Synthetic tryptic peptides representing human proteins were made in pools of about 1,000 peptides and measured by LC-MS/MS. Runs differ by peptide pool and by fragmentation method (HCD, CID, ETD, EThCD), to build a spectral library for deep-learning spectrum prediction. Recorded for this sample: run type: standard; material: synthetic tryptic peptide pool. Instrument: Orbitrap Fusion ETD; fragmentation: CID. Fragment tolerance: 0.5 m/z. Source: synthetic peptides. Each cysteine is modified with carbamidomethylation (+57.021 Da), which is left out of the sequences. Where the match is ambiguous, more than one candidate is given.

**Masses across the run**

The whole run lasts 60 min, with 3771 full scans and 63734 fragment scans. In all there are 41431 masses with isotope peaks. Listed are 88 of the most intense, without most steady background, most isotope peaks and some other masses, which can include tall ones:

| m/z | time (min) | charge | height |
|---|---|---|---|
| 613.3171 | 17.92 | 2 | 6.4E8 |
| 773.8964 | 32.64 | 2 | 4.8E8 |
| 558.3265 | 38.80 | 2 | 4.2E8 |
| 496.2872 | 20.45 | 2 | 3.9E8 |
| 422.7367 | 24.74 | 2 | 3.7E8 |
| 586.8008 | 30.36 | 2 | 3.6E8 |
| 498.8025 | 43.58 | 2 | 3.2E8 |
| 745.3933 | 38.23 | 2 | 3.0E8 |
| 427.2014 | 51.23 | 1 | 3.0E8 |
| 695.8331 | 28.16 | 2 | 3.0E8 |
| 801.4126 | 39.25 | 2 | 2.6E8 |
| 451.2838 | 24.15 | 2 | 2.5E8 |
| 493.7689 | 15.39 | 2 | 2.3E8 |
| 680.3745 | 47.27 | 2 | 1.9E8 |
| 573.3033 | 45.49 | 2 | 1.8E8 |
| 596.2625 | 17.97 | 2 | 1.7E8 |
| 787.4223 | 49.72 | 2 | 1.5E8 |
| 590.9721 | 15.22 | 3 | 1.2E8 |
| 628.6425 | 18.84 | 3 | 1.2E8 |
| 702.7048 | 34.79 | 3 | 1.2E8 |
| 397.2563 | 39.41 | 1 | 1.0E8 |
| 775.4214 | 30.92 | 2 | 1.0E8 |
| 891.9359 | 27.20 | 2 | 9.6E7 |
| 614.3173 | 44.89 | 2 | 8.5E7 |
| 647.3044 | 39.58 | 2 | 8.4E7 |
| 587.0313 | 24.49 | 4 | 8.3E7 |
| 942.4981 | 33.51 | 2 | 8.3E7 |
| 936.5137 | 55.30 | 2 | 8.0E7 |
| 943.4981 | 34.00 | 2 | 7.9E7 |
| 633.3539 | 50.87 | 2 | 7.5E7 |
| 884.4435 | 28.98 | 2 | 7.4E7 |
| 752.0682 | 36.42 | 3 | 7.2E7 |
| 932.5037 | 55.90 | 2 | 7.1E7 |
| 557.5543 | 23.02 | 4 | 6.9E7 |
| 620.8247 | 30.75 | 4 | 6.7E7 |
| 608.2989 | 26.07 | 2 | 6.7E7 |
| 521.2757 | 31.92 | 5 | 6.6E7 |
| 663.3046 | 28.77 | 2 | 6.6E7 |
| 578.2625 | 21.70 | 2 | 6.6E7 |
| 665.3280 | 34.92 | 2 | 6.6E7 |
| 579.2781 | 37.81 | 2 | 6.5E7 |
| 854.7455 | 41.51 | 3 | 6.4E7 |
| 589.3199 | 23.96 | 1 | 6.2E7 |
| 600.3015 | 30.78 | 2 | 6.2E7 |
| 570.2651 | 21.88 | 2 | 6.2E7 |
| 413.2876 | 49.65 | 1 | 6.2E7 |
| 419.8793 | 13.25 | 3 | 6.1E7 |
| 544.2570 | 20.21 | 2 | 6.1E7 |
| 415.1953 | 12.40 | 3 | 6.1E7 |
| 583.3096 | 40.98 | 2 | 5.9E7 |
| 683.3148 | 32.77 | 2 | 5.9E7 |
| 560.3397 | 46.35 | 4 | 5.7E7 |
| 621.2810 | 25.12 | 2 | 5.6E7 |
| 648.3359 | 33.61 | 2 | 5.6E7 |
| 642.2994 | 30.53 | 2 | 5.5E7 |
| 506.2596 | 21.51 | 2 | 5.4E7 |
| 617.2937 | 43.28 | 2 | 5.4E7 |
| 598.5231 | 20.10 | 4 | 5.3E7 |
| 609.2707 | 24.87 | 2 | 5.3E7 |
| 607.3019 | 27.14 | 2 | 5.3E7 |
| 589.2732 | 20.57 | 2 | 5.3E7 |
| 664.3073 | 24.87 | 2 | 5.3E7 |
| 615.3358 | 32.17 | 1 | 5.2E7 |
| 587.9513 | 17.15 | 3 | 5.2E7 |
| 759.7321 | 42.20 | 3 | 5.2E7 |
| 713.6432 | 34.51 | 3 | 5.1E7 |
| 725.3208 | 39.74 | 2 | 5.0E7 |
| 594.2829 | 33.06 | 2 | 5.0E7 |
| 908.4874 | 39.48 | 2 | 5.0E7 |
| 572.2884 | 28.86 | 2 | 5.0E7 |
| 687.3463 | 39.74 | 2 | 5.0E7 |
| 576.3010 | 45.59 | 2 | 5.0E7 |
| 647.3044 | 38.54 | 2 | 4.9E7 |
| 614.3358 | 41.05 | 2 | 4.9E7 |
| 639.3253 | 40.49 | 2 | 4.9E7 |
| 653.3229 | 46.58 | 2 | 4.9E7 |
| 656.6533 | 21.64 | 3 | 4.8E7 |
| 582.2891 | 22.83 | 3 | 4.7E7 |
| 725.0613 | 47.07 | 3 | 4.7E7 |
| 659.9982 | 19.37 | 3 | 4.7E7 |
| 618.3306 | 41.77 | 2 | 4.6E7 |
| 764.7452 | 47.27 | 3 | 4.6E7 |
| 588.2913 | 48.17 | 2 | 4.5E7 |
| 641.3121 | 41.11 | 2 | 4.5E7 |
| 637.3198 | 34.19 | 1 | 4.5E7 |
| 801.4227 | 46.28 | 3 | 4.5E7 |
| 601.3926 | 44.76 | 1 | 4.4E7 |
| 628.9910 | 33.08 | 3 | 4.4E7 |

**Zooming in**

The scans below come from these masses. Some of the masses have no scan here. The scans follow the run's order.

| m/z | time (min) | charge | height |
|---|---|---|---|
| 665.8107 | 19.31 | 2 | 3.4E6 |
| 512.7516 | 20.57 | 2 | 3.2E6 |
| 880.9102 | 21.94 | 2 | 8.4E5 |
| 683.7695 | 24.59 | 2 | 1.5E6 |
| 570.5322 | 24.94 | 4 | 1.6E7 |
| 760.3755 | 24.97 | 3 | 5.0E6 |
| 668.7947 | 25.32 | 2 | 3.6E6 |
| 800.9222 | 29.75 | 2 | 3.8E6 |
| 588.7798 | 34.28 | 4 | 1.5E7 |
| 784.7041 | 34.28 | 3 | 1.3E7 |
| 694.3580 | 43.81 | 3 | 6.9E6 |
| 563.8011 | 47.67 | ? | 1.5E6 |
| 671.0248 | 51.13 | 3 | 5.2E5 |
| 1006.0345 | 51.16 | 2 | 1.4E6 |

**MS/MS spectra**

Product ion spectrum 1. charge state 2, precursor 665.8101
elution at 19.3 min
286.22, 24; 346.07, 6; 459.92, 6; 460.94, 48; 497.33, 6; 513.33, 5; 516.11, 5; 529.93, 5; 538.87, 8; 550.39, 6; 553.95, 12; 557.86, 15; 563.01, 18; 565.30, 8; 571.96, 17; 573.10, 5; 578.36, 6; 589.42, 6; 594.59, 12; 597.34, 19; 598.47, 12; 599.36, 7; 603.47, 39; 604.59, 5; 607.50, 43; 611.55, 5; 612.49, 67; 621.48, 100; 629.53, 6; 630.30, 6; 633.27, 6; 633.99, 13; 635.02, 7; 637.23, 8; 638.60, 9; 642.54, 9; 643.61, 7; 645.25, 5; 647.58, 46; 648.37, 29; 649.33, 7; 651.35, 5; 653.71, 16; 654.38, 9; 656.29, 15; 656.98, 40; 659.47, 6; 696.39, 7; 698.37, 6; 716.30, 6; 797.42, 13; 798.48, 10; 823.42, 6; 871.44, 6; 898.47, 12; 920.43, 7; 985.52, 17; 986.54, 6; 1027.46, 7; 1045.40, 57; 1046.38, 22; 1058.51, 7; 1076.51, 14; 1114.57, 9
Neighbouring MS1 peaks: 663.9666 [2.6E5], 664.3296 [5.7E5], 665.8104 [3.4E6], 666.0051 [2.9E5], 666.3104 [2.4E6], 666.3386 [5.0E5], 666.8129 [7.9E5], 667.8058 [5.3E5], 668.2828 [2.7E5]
Top hit: SEESTTVHSSPVA
Assignment confidence: high, 99%
Ions assigned:
* 621.48 = b12²⁺
* 1045.40 = b10
* 656.98 = p-H2O²⁺
* 286.22 = y3
* 1046.38 = b10 isotope
* 597.34 = y6
* 985.52 = y10
* 571.96 = b11²⁺
* 557.86 = y11²⁺
* 797.42 = y8
* 898.47 = y9
* 1114.57 = y11
* 1027.46 = b10-H2O
* 696.39 = y7
* 346.07 = b3
* 986.54 = y10 isotope
* 716.30 = b7-H2O
* 871.44 = b8
* 516.11 = b5-H2O

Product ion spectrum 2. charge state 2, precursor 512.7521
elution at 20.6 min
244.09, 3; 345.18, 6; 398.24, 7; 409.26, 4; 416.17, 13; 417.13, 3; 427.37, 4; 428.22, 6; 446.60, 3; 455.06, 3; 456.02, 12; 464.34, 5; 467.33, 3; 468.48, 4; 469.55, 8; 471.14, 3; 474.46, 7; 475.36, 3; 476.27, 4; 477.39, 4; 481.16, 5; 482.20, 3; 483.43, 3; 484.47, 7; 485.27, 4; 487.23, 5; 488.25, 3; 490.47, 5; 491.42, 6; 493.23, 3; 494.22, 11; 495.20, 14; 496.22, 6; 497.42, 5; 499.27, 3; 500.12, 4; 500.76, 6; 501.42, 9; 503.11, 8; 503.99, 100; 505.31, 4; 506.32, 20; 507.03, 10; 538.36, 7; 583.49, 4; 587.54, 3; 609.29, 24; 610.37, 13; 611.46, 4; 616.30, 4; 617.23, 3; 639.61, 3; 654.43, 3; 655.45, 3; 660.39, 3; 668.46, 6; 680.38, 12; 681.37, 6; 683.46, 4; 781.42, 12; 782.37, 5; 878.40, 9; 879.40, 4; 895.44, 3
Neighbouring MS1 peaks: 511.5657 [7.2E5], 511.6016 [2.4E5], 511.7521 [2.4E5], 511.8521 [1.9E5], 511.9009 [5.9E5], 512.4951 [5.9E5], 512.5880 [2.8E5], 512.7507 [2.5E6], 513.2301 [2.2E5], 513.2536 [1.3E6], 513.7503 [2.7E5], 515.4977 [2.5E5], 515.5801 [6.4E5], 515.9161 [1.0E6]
Top hit: GGETAAEYVK
Assignment confidence: high, 99%
Ions assigned:
* 503.99 = p-H2O²⁺
* 609.29 = y5
* 416.17 = b5
* 610.37 = y5 isotope
* 456.02 = y8²⁺
* 680.38 = y6
* 781.42 = y7
* 878.40 = b9
* 398.24 = b5-H2O
* 538.36 = y4
* 345.18 = b4
* 681.37 = y6 isotope
* 487.23 = b6
* 782.37 = y7 isotope
* 616.30 = b7
* 409.26 = y3
* 879.40 = b9 isotope
* 244.09 = b3
* 417.13 = b5 isotope

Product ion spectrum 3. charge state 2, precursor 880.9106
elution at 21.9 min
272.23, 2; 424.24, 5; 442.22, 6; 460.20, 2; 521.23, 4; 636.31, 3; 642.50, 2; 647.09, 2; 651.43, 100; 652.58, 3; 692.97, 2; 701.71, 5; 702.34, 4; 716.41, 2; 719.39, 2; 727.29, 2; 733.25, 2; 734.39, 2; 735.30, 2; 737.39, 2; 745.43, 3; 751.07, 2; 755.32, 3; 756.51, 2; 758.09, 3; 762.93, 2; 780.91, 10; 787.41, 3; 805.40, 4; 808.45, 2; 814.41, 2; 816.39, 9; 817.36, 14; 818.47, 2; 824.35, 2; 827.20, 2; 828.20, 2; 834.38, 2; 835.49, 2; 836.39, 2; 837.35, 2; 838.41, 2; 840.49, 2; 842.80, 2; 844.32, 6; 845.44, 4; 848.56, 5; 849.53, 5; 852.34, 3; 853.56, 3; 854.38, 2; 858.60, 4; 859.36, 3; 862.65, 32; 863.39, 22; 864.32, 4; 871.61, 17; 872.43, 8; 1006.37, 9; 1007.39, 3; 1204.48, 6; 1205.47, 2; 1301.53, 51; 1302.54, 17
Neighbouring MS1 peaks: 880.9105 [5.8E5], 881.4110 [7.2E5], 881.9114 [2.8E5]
Top hit: TVASTPPTPTCEDAASR
Assignment confidence: high, 99%
Ions assigned:
* 651.43 = y12²⁺
* 1301.53 = y12
* 871.61 = p-H2O²⁺
* 1302.54 = y12 isotope
* 780.91 = y15²⁺
* 1006.37 = y9
* 442.22 = b5-H2O
* 1204.48 = y11
* 745.43 = y14²⁺
* 636.31 = b7-H2O
* 852.34 = b9
* 755.32 = b8
* 1007.39 = y9 isotope
* 460.20 = b5
* 737.39 = b8-H2O
* 1205.47 = y11 isotope
* 834.38 = b9-H2O

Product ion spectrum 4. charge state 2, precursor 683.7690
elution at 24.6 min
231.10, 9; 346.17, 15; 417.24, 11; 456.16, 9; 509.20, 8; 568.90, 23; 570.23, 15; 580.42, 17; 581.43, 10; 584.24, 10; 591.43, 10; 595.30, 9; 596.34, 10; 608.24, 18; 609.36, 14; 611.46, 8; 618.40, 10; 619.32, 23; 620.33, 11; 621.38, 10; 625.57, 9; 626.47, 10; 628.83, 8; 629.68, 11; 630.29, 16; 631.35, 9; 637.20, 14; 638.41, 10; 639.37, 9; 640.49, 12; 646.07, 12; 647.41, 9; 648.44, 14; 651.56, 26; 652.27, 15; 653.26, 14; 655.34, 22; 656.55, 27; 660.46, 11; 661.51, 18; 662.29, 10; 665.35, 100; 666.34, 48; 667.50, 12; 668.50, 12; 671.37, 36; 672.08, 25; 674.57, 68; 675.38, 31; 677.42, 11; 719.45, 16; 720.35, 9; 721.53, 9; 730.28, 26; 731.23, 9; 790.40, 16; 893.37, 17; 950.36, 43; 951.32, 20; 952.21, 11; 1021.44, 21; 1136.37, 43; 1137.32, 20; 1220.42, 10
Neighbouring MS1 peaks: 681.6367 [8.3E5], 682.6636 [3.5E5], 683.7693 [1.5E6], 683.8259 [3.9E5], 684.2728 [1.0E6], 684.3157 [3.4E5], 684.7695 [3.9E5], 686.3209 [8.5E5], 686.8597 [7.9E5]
Top hit: TEDAGYCM(+15.99)EFK
Assignment confidence: high, 99%
Ions assigned:
* 674.57 = p-H2O²⁺
* 950.36 = y7
* 1136.37 = y9
* 730.28 = y5
* 568.90 = y9²⁺
* 619.32 = b6-H2O
* 1021.44 = y8
* 1137.32 = y9 isotope
* 951.32 = y7 isotope
* 893.37 = y6
* 346.17 = b3
* 570.23 = y4
* 637.20 = b6
* 620.33 = b6-H2O isotope
* 417.24 = b4
* 1220.42 = b10
* 456.16 = b5-H2O
* 231.10 = b2
* 731.23 = y5 isotope

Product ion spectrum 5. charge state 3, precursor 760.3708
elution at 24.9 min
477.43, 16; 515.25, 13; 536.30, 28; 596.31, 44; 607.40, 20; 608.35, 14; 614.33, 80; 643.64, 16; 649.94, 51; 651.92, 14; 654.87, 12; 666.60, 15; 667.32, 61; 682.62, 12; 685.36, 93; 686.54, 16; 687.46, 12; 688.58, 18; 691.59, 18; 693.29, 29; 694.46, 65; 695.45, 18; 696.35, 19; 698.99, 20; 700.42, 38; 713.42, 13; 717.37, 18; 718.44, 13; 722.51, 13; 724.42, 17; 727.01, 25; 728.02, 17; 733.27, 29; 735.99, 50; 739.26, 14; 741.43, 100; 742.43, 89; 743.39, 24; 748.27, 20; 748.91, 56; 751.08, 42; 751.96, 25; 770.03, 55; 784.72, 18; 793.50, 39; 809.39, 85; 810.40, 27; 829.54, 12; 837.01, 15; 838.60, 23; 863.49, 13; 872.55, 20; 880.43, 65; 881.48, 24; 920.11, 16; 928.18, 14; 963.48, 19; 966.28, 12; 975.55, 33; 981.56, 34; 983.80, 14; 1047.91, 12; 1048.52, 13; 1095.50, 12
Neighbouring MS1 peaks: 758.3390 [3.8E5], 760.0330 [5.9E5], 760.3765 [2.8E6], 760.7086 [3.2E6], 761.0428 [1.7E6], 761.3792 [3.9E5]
Top hit: LAKQYHPDSGSNTADSATFIR
Assignment confidence: high, 99%
Ions assigned:
* 741.43 = b6
* 809.39 = y7
* 880.43 = y8
* 694.46 = y6
* 770.03 = y15²⁺
* 649.94 = b12²⁺
* 735.99 = b14²⁺
* 793.50 = b15²⁺
* 700.42 = b13²⁺
* 981.56 = y9
* 536.30 = y4
* 810.40 = y7 isotope
* 727.01 = b14-H2O²⁺
* 881.48 = y8 isotope
* 838.60 = y16²⁺ or b7
* 872.55 = b17²⁺
* 607.40 = y5
* 963.48 = y9-H2O
* 695.45 = y6 isotope
* 724.42 = b6-NH3
* 477.43 = b8²⁺
* 920.11 = y17²⁺
* 837.01 = b16²⁺
* 1095.50 = y10
* 1047.91 = y19²⁺

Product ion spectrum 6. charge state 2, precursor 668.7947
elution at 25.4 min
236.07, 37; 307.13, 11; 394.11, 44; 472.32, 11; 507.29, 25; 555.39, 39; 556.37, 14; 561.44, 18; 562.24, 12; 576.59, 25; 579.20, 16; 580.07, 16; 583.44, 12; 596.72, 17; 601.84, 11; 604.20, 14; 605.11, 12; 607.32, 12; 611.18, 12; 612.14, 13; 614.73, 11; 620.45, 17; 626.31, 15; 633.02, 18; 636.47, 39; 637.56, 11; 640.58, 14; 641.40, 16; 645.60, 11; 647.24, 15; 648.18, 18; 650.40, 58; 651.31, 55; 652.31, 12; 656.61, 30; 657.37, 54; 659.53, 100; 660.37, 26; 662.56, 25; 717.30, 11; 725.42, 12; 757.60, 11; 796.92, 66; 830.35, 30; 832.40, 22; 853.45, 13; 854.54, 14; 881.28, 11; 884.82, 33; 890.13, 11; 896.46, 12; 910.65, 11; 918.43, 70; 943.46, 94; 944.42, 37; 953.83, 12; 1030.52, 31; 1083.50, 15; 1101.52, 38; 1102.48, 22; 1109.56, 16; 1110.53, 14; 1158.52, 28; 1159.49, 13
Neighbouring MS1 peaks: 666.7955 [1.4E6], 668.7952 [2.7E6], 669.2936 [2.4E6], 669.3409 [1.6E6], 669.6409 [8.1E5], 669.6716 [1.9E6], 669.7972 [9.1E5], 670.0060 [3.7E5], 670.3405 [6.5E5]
Top hit: SHSGSSSSLLSAGC
Assignment confidence: high, 99%
Ions assigned:
* 659.53 = p-H2O²⁺
* 943.46 = b10
* 394.11 = y4
* 1101.52 = b12
* 236.07 = y2
* 944.42 = b10 isotope
* 1030.52 = b11
* 830.35 = b9
* 1158.52 = b13
* 507.29 = y5
* 1102.48 = b12 isotope
* 620.45 = y6
* 1083.50 = b12-H2O
* 612.14 = b7-H2O
* 1159.49 = b13 isotope
* 307.13 = y3
* 881.28 = y9
* 717.30 = b8

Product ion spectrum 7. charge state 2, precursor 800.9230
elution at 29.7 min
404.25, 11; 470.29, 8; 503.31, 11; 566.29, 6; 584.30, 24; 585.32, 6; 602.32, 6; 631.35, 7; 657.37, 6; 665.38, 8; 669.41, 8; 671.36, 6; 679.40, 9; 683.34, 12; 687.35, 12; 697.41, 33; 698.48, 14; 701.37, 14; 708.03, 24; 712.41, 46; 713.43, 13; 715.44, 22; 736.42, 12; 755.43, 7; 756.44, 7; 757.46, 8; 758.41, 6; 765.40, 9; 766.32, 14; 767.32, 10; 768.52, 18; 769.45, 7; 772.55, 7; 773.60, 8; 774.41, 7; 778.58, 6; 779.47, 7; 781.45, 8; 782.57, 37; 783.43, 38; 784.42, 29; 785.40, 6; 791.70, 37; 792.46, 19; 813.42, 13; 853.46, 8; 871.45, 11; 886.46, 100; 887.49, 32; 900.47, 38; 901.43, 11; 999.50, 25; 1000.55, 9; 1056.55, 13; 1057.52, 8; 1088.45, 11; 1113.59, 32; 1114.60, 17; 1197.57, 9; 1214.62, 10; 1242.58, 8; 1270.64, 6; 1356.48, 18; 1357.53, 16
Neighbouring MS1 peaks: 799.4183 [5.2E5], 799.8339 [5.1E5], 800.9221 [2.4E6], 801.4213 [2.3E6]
Top hit: SVTAEGGLSPAQVTGAR
Assignment confidence: high, 99%
Ions assigned:
* 886.46 = y9
* 791.70 = p-H2O²⁺
* 697.41 = b8-H2O
* 887.49 = y9 isotope
* 1113.59 = y12
* 999.50 = y10
* 708.03 = y15²⁺
* 584.30 = b7-H2O
* 715.44 = b8
* 1114.60 = y12 isotope
* 698.48 = b8-H2O isotope
* 1056.55 = y11
* 687.35 = a8
* 404.25 = y4
* 871.45 = a10
* 503.31 = y5
* 1197.57 = b13
* 1000.55 = y10 isotope
* 1057.52 = y11 isotope
* 1242.58 = y13
* 470.29 = b5-H2O
* 757.46 = y16²⁺
* 781.45 = y8-H2O
* 631.35 = y6
* 585.32 = b7-H2O isotope
* 657.37 = y14²⁺
* 602.32 = b7
* 1270.64 = a14

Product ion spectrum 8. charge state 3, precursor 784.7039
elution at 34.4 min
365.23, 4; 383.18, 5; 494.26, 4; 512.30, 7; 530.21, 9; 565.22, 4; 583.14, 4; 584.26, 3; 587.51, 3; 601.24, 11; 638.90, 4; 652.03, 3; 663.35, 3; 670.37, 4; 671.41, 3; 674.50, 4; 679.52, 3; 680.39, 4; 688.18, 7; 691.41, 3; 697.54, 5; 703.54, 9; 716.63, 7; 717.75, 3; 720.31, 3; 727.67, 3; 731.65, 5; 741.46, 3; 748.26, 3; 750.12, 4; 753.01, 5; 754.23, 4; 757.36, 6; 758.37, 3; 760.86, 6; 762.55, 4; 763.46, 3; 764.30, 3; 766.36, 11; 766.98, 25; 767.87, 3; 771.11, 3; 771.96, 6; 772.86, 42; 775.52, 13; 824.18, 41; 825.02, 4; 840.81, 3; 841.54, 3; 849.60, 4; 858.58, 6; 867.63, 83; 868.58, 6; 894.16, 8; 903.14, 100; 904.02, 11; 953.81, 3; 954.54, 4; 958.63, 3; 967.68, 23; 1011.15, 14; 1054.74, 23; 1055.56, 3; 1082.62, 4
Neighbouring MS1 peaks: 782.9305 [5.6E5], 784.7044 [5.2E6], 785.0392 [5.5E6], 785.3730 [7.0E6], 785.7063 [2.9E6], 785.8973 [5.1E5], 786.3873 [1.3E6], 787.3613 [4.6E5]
Top hit: EDSSEASSQEEDVLQHAIIHK
Assignment confidence: high, 99%
Ions assigned:
* 903.14 = y16²⁺
* 867.63 = y15²⁺
* 824.18 = y14²⁺
* 967.68 = y17²⁺
* 1054.74 = y19²⁺
* 1011.15 = y18²⁺
* 601.24 = b6-H2O
* 530.21 = b5-H2O or y9²⁺
* 703.54 = y19³⁺
* 652.03 = y11²⁺
* 587.51 = y10²⁺

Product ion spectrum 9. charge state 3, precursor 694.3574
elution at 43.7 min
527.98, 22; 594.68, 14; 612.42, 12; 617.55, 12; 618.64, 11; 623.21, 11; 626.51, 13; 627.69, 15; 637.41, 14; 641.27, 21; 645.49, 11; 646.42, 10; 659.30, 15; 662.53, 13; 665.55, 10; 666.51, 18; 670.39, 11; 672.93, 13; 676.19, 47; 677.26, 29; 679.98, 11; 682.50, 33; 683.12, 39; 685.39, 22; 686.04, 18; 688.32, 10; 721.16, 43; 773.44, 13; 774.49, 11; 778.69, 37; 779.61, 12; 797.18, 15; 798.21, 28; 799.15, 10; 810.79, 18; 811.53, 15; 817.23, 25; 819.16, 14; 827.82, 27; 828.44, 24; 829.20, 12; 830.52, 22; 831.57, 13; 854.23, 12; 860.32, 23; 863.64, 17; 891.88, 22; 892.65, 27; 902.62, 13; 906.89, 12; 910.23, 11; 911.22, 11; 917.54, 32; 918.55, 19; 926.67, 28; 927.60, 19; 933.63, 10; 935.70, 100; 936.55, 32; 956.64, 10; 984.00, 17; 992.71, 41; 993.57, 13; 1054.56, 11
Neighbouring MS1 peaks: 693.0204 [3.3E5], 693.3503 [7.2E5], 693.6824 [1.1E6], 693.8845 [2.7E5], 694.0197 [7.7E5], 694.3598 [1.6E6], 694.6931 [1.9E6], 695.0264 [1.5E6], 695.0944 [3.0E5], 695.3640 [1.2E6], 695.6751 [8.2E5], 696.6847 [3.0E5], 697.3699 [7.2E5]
Top hit: PNSGAVDWTVHSGPQLLFR
Assignment confidence: high, 99%
Ions assigned:
* 935.70 = y17²⁺
* 721.16 = y12²⁺
* 992.71 = y18²⁺
* 778.69 = y13²⁺
* 917.54 = y8
* 830.52 = y7
* 527.98 = y9²⁺
* 641.27 = b7
* 918.55 = y8 isotope
* 863.64 = y15²⁺
* 831.57 = y7 isotope
* 773.44 = y6
* 626.51 = b12²⁺
* 1054.56 = y9

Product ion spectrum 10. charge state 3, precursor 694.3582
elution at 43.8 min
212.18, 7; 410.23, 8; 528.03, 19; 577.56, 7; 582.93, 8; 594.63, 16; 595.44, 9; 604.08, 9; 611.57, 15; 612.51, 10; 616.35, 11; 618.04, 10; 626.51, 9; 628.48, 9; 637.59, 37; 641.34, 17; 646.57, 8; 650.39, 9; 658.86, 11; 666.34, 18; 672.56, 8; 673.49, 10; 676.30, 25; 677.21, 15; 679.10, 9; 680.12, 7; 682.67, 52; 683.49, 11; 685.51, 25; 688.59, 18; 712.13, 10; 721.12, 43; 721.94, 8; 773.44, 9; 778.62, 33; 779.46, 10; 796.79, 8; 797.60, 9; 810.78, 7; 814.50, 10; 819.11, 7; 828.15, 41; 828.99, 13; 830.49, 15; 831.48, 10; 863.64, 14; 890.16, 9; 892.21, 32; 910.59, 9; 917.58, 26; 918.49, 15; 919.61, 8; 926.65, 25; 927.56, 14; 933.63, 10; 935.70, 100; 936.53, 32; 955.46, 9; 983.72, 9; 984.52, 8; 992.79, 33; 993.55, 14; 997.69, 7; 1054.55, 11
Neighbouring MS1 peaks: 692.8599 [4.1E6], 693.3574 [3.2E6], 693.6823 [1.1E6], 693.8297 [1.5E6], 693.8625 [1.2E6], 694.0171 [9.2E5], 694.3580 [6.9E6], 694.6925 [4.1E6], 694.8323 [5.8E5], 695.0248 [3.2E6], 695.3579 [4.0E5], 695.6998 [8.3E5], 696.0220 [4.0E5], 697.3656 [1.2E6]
The same precursor as scan 9 and at about the same time. Shared peaks include scan 9's y8, y9, y9²⁺, y12²⁺, y13²⁺, y15²⁺, y17²⁺ and y18²⁺.
Top hit: PNSGAVDWTVHSGPQLLFR
Assignment confidence: high, 99%
Ions assigned:
* 935.70 = y17²⁺
* 721.12 = y12²⁺
* 828.15 = y14²⁺
* 778.62 = y13²⁺
* 992.79 = y18²⁺
* 892.21 = y16²⁺
* 917.58 = y8
* 676.30 = y5
* 528.03 = y9²⁺
* 688.59 = p-H2O³⁺
* 641.34 = b7
* 830.49 = y7
* 918.49 = y8 isotope
* 863.64 = y15²⁺
* 1054.55 = y9
* 831.48 = y7 isotope
* 773.44 = y6
* 626.51 = b12²⁺
* 582.93 = b11²⁺
* 410.23 = b5-NH3
* 819.11 = y14-H2O²⁺
* 577.56 = y10²⁺
* 212.18 = b2

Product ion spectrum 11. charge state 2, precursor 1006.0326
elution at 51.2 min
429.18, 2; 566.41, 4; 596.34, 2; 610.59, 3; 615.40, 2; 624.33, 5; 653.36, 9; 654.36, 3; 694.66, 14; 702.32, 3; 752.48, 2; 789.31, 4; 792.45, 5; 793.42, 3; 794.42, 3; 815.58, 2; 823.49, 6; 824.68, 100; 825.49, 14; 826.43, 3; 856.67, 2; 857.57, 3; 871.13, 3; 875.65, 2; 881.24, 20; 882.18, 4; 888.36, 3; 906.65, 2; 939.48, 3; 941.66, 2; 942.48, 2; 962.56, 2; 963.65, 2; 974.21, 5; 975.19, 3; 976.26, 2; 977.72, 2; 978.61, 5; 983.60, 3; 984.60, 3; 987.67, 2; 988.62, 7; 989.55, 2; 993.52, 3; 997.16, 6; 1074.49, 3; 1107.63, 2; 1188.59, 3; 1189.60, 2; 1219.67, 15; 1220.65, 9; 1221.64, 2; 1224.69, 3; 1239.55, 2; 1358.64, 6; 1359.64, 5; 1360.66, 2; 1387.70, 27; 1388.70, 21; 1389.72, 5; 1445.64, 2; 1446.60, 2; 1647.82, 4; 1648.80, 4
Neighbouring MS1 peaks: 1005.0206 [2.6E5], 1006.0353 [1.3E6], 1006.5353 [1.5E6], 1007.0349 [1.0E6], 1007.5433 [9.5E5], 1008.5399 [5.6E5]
Top hit: SYLPYPAPEGIAVSPLSLH
Assignment confidence: high, 99%
Ions assigned:
* 824.68 = y16²⁺
* 1387.70 = y14
* 1388.70 = y14 isotope
* 881.24 = y17²⁺
* 1219.67 = y12
* 694.66 = y14²⁺
* 1220.65 = y12 isotope
* 653.36 = y6
* 1358.64 = b13
* 997.16 = p-H2O²⁺
* 823.49 = y8
* 792.45 = b7
* 1359.64 = b13 isotope
* 624.33 = b5
* 1647.82 = y16
* 566.41 = y5
* 1648.80 = y16 isotope
* 654.36 = y6 isotope
* 1188.59 = b11
* 793.42 = b7 isotope
* 610.59 = y12²⁺
* 993.52 = y10
* 1446.60 = b14 isotope
* 1445.64 = b14
* 596.34 = a5
* 962.56 = y18²⁺
* 1189.60 = b11 isotope
* 752.48 = y7

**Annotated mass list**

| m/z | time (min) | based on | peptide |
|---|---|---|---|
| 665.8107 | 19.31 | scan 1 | SEESTTVHSSPVA |
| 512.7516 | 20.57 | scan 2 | GGETAAEYVK |
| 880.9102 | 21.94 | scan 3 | TVASTPPTPTCEDAASR |
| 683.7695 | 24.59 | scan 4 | TEDAGYCM(+15.99)EFK |
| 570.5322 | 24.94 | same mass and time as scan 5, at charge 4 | LAKQYHPDSGSNTADSATFIR |
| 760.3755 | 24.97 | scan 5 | LAKQYHPDSGSNTADSATFIR |
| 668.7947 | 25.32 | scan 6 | SHSGSSSSLLSAGC |
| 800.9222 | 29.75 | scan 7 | SVTAEGGLSPAQVTGAR |
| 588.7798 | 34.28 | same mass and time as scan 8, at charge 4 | EDSSEASSQEEDVLQHAIIHK |
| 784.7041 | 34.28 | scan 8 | EDSSEASSQEEDVLQHAIIHK |
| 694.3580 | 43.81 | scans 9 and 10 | PNSGAVDWTVHSGPQLLFR |
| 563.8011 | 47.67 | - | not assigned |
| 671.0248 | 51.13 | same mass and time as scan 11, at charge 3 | SYLPYPAPEGIAVSPLSLH |
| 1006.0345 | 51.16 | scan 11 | SYLPYPAPEGIAVSPLSLH |